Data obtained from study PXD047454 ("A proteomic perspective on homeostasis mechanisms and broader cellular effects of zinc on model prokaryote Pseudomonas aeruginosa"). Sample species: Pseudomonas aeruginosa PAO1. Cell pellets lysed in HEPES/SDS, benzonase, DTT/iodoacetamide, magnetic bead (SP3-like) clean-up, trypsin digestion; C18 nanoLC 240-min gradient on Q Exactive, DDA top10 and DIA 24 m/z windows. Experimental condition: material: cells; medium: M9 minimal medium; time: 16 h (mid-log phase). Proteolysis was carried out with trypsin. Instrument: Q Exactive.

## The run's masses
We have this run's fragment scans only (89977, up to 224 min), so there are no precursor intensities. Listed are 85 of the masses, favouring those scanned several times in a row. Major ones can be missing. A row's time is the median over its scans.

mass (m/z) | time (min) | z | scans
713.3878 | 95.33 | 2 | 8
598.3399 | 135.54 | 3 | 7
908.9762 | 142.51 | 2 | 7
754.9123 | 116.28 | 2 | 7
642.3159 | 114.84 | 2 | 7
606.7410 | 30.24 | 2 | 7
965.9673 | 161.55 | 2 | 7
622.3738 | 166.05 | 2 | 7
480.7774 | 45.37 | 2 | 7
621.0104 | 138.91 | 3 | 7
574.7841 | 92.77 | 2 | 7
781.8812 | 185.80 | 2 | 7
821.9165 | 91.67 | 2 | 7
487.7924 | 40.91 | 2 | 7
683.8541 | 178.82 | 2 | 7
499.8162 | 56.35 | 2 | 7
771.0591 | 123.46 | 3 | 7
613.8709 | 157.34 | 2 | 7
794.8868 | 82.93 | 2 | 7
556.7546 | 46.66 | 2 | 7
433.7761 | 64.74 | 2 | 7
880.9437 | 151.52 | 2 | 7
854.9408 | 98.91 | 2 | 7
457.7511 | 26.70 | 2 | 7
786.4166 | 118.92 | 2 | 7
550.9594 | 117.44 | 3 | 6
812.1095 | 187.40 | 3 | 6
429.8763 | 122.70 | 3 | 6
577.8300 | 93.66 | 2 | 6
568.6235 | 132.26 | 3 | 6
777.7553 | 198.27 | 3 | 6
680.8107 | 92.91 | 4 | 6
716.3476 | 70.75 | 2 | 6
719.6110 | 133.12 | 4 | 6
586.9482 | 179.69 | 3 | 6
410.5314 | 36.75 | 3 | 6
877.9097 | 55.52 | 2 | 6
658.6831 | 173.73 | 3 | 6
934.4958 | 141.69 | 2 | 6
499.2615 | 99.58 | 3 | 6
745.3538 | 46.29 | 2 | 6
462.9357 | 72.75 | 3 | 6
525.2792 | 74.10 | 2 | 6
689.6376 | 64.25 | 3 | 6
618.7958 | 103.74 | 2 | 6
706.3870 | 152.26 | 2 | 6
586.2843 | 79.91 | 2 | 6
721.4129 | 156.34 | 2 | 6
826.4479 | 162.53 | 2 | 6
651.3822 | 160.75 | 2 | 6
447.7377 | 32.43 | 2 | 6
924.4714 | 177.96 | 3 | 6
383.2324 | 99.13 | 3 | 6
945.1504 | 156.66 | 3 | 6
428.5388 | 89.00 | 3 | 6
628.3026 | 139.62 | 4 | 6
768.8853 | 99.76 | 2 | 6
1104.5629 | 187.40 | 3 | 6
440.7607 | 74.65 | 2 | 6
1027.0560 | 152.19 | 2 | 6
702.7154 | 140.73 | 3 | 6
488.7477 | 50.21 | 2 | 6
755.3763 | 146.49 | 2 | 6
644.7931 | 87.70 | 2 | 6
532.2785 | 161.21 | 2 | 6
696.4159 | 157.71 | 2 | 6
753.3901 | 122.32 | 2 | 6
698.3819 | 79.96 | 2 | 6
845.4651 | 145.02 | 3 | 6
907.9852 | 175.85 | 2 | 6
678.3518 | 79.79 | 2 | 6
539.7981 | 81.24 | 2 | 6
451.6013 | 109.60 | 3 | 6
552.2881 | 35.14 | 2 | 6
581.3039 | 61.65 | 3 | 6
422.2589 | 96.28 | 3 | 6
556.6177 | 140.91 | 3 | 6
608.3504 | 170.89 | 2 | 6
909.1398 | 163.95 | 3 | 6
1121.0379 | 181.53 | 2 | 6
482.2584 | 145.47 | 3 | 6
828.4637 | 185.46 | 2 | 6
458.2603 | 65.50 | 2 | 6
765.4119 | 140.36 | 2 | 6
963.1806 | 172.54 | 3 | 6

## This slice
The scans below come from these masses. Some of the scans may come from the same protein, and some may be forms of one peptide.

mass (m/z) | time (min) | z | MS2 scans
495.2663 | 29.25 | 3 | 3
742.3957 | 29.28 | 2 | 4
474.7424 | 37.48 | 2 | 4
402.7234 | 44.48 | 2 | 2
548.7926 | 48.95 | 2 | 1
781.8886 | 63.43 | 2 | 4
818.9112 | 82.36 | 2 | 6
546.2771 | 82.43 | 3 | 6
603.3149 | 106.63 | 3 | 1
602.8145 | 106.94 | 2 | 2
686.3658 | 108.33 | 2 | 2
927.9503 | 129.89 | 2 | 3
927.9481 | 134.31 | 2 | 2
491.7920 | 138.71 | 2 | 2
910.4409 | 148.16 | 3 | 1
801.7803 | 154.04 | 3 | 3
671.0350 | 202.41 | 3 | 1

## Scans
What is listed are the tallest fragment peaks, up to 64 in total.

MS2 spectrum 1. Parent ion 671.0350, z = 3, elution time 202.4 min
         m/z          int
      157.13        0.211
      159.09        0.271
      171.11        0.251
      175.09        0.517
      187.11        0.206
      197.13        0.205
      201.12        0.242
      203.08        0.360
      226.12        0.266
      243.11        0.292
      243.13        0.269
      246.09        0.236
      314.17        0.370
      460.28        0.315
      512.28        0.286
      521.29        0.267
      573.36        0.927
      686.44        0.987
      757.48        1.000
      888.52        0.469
Match: AVNQVGAAPSDLMAILEALK (90%)
Fragment matches: y7+ at 757.48 | y6+ at 686.44 | y5+ at 573.36 | MA-CO internal at 175.09 | y8+ at 888.52 | LEA internal at 314.17 | MA internal at 203.08 | y4+ at 460.28 | NQ internal at 243.11 | b5+ at 512.28 | LE internal at 243.13 | b2+ at 171.11

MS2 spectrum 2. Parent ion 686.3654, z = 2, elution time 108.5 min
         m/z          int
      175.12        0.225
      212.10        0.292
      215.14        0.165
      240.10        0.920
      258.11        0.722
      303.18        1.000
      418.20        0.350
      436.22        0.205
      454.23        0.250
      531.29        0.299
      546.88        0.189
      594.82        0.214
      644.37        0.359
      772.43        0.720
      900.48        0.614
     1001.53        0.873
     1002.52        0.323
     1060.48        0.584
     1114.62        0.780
Match: EQLTQQIIDAGR (99%)
Fragment matches: y3+ at 303.18 | b2-H2O+ at 240.10 | y9+ at 1001.53 | y10+ at 1114.62 | b2+ at 258.11 | y7+ at 772.43 | y8+ at 900.48 | y6+ at 644.37 | y4+ at 418.20 | y5+ at 531.29 | b4-H2O+ at 454.23 | y1+ at 175.12 | LT internal at 215.14

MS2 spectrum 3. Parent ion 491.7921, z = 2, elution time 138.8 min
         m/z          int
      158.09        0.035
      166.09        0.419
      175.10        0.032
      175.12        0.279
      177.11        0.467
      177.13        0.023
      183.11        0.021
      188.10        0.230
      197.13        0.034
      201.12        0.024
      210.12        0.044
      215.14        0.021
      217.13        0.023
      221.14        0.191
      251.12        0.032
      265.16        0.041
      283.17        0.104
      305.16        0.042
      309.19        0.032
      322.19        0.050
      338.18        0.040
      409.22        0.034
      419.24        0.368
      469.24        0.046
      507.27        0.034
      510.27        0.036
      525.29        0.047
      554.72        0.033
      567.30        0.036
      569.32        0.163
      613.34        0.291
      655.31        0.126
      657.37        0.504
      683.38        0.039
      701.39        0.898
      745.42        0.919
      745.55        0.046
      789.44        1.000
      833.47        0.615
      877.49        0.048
Match: no reliable match

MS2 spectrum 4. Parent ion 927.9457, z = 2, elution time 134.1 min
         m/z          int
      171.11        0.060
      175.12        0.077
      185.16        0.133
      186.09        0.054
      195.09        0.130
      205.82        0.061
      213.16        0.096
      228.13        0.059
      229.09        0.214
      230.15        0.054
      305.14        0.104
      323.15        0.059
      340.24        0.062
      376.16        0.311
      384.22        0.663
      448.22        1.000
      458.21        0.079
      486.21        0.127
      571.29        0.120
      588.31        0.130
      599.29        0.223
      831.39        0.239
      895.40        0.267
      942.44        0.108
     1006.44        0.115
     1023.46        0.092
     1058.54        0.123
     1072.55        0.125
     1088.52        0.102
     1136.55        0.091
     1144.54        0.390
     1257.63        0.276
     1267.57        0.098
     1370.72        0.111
Match: VINNFMIQGGGFEPGM[Oxidation]K (90%)
Fragment matches: y4+ at 448.22 | y4-CH4SO+ at 384.22 | NNF internal at 376.16 | y9+ at 895.40 | y9-CH4SO+ at 831.39 | a2+ at 185.16 | b5+ at 588.31 | y11-CH4SO+ at 1072.55 | b5-NH3+ at 571.29 | y10-NH3+ at 1006.44 | y12+ at 1267.57 | b2+ at 213.16 | y10+ at 1023.46 | y11+ at 1136.55 | y2-CH4SO+ at 230.15

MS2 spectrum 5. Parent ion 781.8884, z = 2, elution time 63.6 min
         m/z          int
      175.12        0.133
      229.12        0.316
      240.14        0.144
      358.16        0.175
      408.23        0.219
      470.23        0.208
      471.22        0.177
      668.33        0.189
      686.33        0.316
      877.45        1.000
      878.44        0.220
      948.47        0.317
Match: LDEEKAPETAANFK (90%)
Fragment matches: y8+ at 877.45 | y9+ at 948.47 | b2+ at 229.12 | b6+ at 686.33 | y3+ at 408.23 | PETAA internal at 470.23 | b6-H2O+ at 668.33 | b3+ at 358.16

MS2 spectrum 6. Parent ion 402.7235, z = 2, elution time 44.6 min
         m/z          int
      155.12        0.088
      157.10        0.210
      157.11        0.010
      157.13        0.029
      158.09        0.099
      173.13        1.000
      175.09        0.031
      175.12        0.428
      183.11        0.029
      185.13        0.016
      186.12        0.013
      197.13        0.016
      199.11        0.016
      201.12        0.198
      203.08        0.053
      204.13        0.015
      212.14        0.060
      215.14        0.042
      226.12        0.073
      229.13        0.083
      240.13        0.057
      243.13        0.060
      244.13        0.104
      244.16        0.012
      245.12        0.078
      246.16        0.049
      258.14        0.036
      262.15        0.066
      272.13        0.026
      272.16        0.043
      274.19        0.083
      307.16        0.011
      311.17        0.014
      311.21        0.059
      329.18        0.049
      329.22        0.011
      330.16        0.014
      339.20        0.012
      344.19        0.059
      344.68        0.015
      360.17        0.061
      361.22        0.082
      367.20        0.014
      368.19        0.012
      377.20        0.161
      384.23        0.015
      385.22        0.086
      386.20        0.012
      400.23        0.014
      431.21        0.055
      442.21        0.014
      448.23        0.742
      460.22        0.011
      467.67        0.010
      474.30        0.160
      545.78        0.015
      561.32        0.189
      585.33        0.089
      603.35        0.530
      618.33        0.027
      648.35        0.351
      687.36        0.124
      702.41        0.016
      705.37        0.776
Match: VGSIAMAR (99%)
Fragment matches: SI-CO internal at 173.13 | y7+ at 705.37 | y4+ at 448.23 | y1+ at 175.12 | y6+ at 648.35 | b2+ at 157.10 | SI internal at 201.12 | y5+ at 561.32 | y3+ at 377.20 | y7-H2O+ at 687.36 | b3+ at 244.13 | y1-NH3+ at 158.09 | y2-NH3+ at 229.13 | b3-H2O+ at 226.12 | y3-NH3+ at 360.17 | y7-H2O++ at 344.19 | GSI-H2O internal at 240.13 | y4-NH3+ at 431.21 | AM internal at 203.08 | GSIA internal at 329.18 | y2+ at 246.16 | SIA internal at 272.16 | GSI internal at 258.14 | AM-CO internal at 175.09 | IA-CO internal at 157.13 | SI-H2O internal at 183.11 | IA internal at 185.13 | b4-H2O+ at 339.20 | y1-H2O+ at 157.11

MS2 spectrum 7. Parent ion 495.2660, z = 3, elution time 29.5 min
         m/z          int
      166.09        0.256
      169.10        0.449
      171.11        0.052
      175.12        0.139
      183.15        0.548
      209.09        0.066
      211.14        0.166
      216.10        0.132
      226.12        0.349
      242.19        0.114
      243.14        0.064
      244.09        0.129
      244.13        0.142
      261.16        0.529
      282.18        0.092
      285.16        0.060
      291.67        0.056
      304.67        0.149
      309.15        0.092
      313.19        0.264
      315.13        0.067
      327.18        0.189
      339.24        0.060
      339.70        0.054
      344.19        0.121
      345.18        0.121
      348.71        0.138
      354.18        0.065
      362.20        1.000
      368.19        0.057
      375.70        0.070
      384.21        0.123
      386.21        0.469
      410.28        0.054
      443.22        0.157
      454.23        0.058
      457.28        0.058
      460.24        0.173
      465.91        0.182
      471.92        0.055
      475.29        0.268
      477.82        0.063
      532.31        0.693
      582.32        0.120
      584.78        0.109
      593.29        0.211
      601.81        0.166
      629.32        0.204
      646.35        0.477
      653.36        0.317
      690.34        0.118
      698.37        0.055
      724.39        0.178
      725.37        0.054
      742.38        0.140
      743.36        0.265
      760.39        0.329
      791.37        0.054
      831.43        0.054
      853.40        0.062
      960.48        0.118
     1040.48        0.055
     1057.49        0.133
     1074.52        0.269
Match: APIKNEANNGLTNK (99%)
Fragment matches: y3+ at 362.20 | y5+ at 532.31 | PI-CO internal at 183.15 | y2+ at 261.16 | y6+ at 646.35 | b2+ at 169.10 | y7+ at 760.39 | b6+ at 653.36 | y10+ at 1074.52 | y4+ at 475.29 | y7-NH3+ at 743.36 | y11-NH3++ at 593.29 | y6-NH3+ at 629.32 | b6++ at 327.18 | b7+ at 724.39 | PI internal at 211.14 | y11++ at 601.81 | KNEA internal at 443.22 | y2-NH3+ at 244.13 | y7-H2O+ at 742.38 | y10-NH3+ at 1057.49 | TN internal at 216.10 | NE internal at 244.09 | y3-NH3+ at 345.18 | y3-H2O+ at 344.19 | PIKNE internal at 582.32 | y9+ at 960.48 | IK internal at 242.19 | b3+ at 282.18 | NEA internal at 315.13 | y2-H2O+ at 243.14 | NGL internal at 285.16 | PIK internal at 339.24 | y4-H2O+ at 457.28 | y13-NH3++ at 698.37 | y8+ at 831.43 | b4+ at 410.28 | GL internal at 171.11

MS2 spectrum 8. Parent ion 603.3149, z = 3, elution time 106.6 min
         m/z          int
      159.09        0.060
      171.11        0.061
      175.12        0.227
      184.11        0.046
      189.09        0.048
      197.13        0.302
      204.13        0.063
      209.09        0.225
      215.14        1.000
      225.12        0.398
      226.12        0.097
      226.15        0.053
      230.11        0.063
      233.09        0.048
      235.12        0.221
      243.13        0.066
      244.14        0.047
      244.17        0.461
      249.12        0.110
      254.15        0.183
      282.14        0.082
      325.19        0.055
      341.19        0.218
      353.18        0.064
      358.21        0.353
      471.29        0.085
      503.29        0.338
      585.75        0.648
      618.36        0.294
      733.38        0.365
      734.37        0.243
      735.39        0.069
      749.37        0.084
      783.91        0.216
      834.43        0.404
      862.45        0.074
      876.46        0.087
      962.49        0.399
Match: FDIARELGATDFINPK with an M+1 precursor (90%)
Fragment matches: y2+ at 244.17 | y7+ at 834.43 | y9+ at 962.49 | y6+ at 733.38 | y3+ at 358.21 | y5+ at 618.36 | y3-NH3+ at 341.19 | y4+ at 471.29 | GAT internal at 230.11 | INP internal at 325.19 | y2-H2O+ at 226.15

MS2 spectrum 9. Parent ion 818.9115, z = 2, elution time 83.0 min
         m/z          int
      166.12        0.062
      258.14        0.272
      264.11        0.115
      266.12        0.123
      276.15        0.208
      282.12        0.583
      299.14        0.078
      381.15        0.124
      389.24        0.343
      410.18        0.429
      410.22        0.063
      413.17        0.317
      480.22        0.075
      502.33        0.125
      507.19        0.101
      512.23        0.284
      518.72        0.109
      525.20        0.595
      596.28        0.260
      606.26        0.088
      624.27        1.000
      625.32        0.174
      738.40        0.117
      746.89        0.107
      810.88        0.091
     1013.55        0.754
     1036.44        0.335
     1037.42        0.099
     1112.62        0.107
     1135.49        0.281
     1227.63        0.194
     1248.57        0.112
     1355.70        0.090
Match: SGHQDVPAEDVIIEK (99%)
Fragment matches: b6+ at 624.27 | y9+ at 1013.55 | b5+ at 525.20 | b3+ at 282.12 | b4+ at 410.18 | y3+ at 389.24 | b10+ at 1036.44 | PAED internal at 413.17 | PAEDV internal at 512.23 | b11+ at 1135.49 | y2-H2O+ at 258.14 | a6+ at 596.28 | y2+ at 276.15 | y11+ at 1227.63 | y4+ at 502.33 | HQD internal at 381.15 | HQ internal at 266.12 | b3-H2O+ at 264.11 | b12+ at 1248.57 | b10++ at 518.72 | y10+ at 1112.62 | y13++ at 746.89 | b5-H2O+ at 507.19 | y12+ at 1355.70 | b6-H2O+ at 606.26 | HQDV internal at 480.22

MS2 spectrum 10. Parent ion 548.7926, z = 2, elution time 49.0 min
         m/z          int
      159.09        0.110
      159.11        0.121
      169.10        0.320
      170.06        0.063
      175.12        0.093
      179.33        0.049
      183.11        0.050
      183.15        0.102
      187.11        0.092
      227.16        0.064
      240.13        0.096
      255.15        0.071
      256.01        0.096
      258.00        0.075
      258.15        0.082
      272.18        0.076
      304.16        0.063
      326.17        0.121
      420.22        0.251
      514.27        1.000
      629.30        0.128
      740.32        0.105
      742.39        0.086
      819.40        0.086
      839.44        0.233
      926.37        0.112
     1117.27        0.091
Match: VSAPLDPNQR (99%)
Fragment matches: y4+ at 514.27 | b2-H2O+ at 169.10 | y7++ at 420.22 | y7+ at 839.44 | y5+ at 629.30 | a2+ at 159.11 | PLD internal at 326.17 | b3-H2O+ at 240.13 | y1+ at 175.12 | b2+ at 187.11 | y6+ at 742.39 | b3+ at 258.15

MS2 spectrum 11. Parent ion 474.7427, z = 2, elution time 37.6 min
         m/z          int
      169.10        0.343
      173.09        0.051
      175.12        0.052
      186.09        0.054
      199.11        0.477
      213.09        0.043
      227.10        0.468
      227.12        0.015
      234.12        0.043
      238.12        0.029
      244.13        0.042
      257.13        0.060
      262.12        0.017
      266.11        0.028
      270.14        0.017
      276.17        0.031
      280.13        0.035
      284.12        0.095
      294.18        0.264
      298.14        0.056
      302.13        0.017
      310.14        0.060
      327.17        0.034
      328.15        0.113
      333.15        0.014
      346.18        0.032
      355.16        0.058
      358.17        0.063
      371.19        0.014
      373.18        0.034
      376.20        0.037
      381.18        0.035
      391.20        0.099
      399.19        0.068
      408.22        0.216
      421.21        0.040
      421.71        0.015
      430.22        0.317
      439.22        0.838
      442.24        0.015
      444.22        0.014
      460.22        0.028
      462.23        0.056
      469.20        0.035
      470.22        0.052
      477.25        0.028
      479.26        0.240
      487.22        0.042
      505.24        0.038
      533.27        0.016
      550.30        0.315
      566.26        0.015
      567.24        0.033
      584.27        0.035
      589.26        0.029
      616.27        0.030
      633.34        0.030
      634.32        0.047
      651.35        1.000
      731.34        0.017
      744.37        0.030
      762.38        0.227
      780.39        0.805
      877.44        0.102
Match: APETAANFK (99%)
Fragment matches: y6+ at 651.35 | y8++ at 439.22 | y7+ at 780.39 | PE-CO internal at 199.11 | PE internal at 227.10 | b2+ at 169.10 | y8-H2O++ at 430.22 | y5+ at 550.30 | y2+ at 294.18 | y4+ at 479.26 | y7-H2O+ at 762.38 | y3+ at 408.22 | PET internal at 328.15 | y8+ at 877.44 | y3-NH3+ at 391.20 | ETA-H2O internal at 284.12 | b4+ at 399.19 | TAAN internal at 358.17 | PET-H2O internal at 310.14 | AAN internal at 257.13 | b3+ at 298.14 | y4-NH3+ at 462.23 | AN internal at 186.09 | TA internal at 173.09 | y6-NH3+ at 634.32 | NF-CO internal at 234.12 | TAA internal at 244.13 | b4-H2O+ at 381.18 | PETAAN internal at 584.27 | b3-H2O+ at 280.13 | y2-H2O+ at 276.17 | y6-H2O+ at 633.34 | ETA internal at 302.13 | NF internal at 262.12 | a3+ at 270.14 | y5-NH3+ at 533.27 | ANF internal at 333.15 | a4+ at 371.19

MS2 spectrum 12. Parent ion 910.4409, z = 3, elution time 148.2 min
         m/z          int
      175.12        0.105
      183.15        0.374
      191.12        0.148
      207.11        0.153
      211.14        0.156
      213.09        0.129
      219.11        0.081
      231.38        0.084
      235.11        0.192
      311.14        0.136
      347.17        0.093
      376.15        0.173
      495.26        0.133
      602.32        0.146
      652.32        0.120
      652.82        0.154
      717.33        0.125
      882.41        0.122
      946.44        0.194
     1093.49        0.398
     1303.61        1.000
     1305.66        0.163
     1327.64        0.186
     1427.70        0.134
Match: AFAGVTTHEGQVEVPIFDNDQDIAR (90%)
Fragment matches: y11+ at 1303.61 | y9+ at 1093.49 | PI-CO internal at 183.15 | y8+ at 946.44 | b13+ at 1327.64 | PI internal at 211.14 | y11++ M+1 at 652.82 | a2+ at 191.12 | y5+ at 602.32 | y11++ at 652.32 | y1+ at 175.12 | b4+ at 347.17 | b2+ at 219.11

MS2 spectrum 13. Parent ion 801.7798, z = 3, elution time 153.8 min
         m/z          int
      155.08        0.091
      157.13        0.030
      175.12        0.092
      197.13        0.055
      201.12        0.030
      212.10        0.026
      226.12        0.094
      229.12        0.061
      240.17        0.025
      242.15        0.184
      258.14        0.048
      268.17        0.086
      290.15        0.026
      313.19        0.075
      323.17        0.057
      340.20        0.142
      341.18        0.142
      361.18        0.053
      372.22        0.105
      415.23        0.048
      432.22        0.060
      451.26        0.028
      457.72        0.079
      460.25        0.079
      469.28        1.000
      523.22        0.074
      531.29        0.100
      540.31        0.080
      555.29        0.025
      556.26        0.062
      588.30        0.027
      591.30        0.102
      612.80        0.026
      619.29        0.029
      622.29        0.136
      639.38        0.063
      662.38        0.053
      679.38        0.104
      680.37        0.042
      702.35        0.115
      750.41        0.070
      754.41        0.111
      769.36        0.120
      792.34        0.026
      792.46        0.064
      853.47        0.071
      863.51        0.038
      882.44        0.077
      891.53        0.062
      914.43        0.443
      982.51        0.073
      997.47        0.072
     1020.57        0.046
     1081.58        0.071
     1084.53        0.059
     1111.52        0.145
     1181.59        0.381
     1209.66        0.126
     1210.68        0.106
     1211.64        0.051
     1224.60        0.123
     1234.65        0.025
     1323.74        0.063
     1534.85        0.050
Match: AAVAFAPNKPLEIVEVDVAPPQK (99%)
Fragment matches: y4+ at 469.28 | b3+ at 242.15 | PNK internal at 340.20 | b12+ at 1209.66 | y7+ at 754.41 | y3+ at 372.22 | PNKPLE internal at 679.38 | b6+ at 531.29 | VAP internal at 268.17 | y5+ at 540.31 | b5+ at 460.25 | b4+ at 313.19 | y9+ at 982.51 | y10+ at 1081.58 | y8+ at 853.47 | y6+ at 639.38 | PPQ internal at 323.17 | y2-NH3+ at 258.14 | y4-H2O+ at 451.26 | AFA internal at 290.15
Likely also present: AGQHEVFIDNLPGLPDNLQGDR, charge 3, m/z 802.40; its peaks: y1+ at 175.12 | b5+ at 523.22 | b6+ at 622.29 | y6+ at 702.35 | b7+ at 769.36 | y8+ at 914.43 | b9+ at 997.47 | y10+ at 1084.53 | b10+ at 1111.52 | y11+ at 1181.59

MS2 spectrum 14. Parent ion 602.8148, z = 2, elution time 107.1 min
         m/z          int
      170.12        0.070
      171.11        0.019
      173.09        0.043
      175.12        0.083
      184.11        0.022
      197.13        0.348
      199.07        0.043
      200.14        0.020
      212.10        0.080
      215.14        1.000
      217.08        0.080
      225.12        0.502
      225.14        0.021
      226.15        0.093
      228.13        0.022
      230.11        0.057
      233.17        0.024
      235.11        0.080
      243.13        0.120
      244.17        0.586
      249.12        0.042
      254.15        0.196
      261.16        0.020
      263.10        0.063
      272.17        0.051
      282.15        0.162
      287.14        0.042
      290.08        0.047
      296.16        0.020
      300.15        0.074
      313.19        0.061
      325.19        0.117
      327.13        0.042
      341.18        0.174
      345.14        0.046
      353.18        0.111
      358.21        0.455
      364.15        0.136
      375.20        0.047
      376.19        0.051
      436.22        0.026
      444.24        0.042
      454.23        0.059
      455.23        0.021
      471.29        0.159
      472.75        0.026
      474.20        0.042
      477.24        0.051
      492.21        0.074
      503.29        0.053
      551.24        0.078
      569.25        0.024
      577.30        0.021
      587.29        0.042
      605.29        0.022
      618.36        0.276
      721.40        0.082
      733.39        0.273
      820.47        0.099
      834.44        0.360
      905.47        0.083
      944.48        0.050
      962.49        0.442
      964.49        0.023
Match: ELGATDFINPK (99%)
Fragment matches: a2+ at 215.14 | y2+ at 244.17 | b2-H2O+ at 225.12 | y3+ at 358.21 | y9+ at 962.49 | y7+ at 834.44 | y5+ at 618.36 | y6+ at 733.39 | y3-NH3+ at 341.18 | b3-H2O+ at 282.15 | y4+ at 471.29 | TDF internal at 364.15 | b2+ at 243.13 | INP internal at 325.19 | b4-H2O+ at 353.18 | y2-H2O+ at 226.15 | y8+ at 905.47 | NP internal at 212.10 | TD internal at 217.08 | DF-CO internal at 235.11 | b3+ at 300.15 | DF internal at 263.10 | b5-H2O+ at 454.23 | GAT internal at 230.11 | DFI internal at 376.19 | TDFI internal at 477.24 | y9-H2O+ at 944.48 | FIN internal at 375.20 | GATD internal at 345.14 | AT internal at 173.09 | TD-H2O internal at 199.07 | y8-H2O++ at 444.24 | y9-H2O++ at 472.75 | FI-CO internal at 233.17 | b6-H2O+ at 569.25 | NP-CO internal at 184.11 | IN internal at 228.13 | FI internal at 261.16 | IN-CO internal at 200.14 | LG internal at 171.11

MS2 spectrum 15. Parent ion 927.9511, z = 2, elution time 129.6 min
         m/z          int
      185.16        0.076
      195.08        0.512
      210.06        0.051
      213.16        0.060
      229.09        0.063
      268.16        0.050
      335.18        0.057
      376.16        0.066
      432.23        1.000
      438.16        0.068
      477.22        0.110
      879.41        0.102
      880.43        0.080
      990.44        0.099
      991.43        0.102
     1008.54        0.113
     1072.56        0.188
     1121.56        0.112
Match: VINNFM[Oxidation]IQGGGFEPGMK (90%)
Fragment matches: y4+ at 432.23 | y10-NH3+ M+1 at 991.43 | y9+ at 879.41 | y10-NH3+ at 990.44 | a2+ at 185.16 | NNF internal at 376.16 | NN internal at 229.09 | b2+ at 213.16 | y3+ at 335.18

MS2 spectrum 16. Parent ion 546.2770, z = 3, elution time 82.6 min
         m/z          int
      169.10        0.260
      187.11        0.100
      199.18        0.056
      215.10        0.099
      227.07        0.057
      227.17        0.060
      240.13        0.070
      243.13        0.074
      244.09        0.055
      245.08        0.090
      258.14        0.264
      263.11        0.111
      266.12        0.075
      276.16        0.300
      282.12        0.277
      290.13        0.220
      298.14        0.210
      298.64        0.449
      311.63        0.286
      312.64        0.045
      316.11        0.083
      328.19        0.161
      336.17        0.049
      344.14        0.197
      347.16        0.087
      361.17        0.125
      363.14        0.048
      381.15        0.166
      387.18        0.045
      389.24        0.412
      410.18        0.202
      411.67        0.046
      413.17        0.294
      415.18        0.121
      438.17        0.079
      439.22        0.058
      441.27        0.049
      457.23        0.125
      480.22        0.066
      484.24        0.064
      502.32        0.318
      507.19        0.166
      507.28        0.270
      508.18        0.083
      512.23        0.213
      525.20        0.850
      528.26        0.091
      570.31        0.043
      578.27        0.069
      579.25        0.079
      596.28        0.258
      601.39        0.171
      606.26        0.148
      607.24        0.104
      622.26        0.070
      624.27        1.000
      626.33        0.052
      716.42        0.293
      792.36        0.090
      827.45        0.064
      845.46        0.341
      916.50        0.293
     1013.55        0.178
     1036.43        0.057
Same neutral mass as scan 9, in a different charge state and at about the same time. Shared peaks include scan 9's b4+, b5+, b6+, b10+, y2+, y3+, y4+ and y9+.
Match: SGHQDVPAEDVIIEK (99%)
Fragment matches: b6+ at 624.27 | b5+ at 525.20 | y3+ at 389.24 | y7+ at 845.46 | y4+ at 502.32 | y2+ at 276.16 | PAED internal at 413.17 | y8+ at 916.50 | y6+ at 716.42 | b3+ at 282.12 | y9++ at 507.28 | y2-H2O+ at 258.14 | PA internal at 169.10 | a6+ at 596.28 | PAEDV internal at 512.23 | PAE internal at 298.14 | b4+ at 410.18 | EDV internal at 344.14 | y9+ at 1013.55 | y5+ at 601.39 | b5-H2O+ at 507.19 | HQD internal at 381.15 | DVI internal at 328.19 | b6-H2O+ at 606.26 | b7++ at 361.17 | EDVI internal at 457.23 | AEDV internal at 415.18 | b5++ at 263.11 | b6-NH3+ at 607.24 | DV-CO internal at 187.11 | DV internal at 215.10 | b8+ at 792.36 | ED internal at 245.08 | AED internal at 316.11 | GHQD internal at 438.17 | HQ internal at 266.12 | IE internal at 243.13 | HQDV internal at 480.22 | y7-H2O+ at 827.45 | II internal at 227.17 | b10+ at 1036.43 | ED-H2O internal at 227.07 | II-CO internal at 199.18 | QD internal at 244.09 | DVII internal at 441.27 | b6++ at 312.64

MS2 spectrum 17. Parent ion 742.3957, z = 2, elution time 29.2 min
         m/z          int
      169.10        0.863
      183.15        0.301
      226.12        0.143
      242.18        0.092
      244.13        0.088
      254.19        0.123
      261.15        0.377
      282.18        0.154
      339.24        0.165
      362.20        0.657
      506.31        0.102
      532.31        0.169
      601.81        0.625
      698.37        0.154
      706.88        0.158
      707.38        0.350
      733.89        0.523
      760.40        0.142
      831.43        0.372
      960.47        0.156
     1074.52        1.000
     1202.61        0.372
Same neutral mass as scan 7, in a different charge state and at about the same time. Shared peaks include scan 7's y2+, y3+, y5+, y7+, y8+, y9+, y10+ and y11++.
Match: APIKNEANNGLTNK (99%)
Fragment matches: y10+ at 1074.52 | b2+ at 169.10 | y3+ at 362.20 | y11++ at 601.81 | parent-NH3++ at 733.89 | y2+ at 261.15 | y8+ at 831.43 | y11+ at 1202.61 | y5+ at 532.31 | PIK internal at 339.24 | y13++ at 706.88 | y9+ at 960.47 | b3+ at 282.18 | y13-NH3++ at 698.37 | y7+ at 760.40 | a3+ at 254.19 | b5-H2O+ at 506.31 | IK internal at 242.18 | y2-NH3+ at 244.13

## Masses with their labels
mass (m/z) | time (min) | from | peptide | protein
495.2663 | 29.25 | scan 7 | APIKNEANNGLTNK | ppiB
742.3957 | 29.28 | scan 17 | APIKNEANNGLTNK | ppiB
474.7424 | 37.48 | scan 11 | APETAANFK | ppiB
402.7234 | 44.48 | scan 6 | VGSIAMAR | ppiB
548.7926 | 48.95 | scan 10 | VSAPLDPNQR | flgI
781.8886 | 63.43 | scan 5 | LDEEKAPETAANFK | ppiB
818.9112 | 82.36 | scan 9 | SGHQDVPAEDVIIEK | ppiB
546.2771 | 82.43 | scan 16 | SGHQDVPAEDVIIEK | ppiB
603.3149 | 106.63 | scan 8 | FDIARELGATDFINPK with an M+1 precursor | flgI
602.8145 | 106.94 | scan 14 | ELGATDFINPK | flgI
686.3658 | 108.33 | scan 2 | EQLTQQIIDAGR | mtnB
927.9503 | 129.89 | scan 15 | VINNFM[Oxidation]IQGGGFEPGMK | ppiB
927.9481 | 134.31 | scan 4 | VINNFMIQGGGFEPGM[Oxidation]K | ppiB
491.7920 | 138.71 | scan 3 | not assigned | -
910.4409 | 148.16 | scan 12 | AFAGVTTHEGQVEVPIFDNDQDIAR | mtnB
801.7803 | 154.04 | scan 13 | AAVAFAPNKPLEIVEVDVAPPQK | flgI
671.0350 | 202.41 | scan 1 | AVNQVGAAPSDLMAILEALK | flgI

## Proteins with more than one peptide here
- Scans 1, 8, 10, 13 and 14: 5 peptides of Flagellar P-ring protein (flgI, A0A3M5EU50). These scans cover residues 6-28, 225-240, 413-422 and 523-542 of its 554 residues.
- Scans 2 and 12: 2 peptides of Methylthioribulose-1-phosphate dehydratase (mtnB, Q9I342). These scans cover residues 6-17 and 124-148 of its 205 residues.
- Scans 4, 5, 6, 7, 9, 11, 15, 16 and 17: 6 peptides of Peptidyl-prolyl cis-trans isomerase (ppiB, Q9I2U9). These scans cover residues 15-28, 44-60, 66-87 and 145-159 of its 165 residues.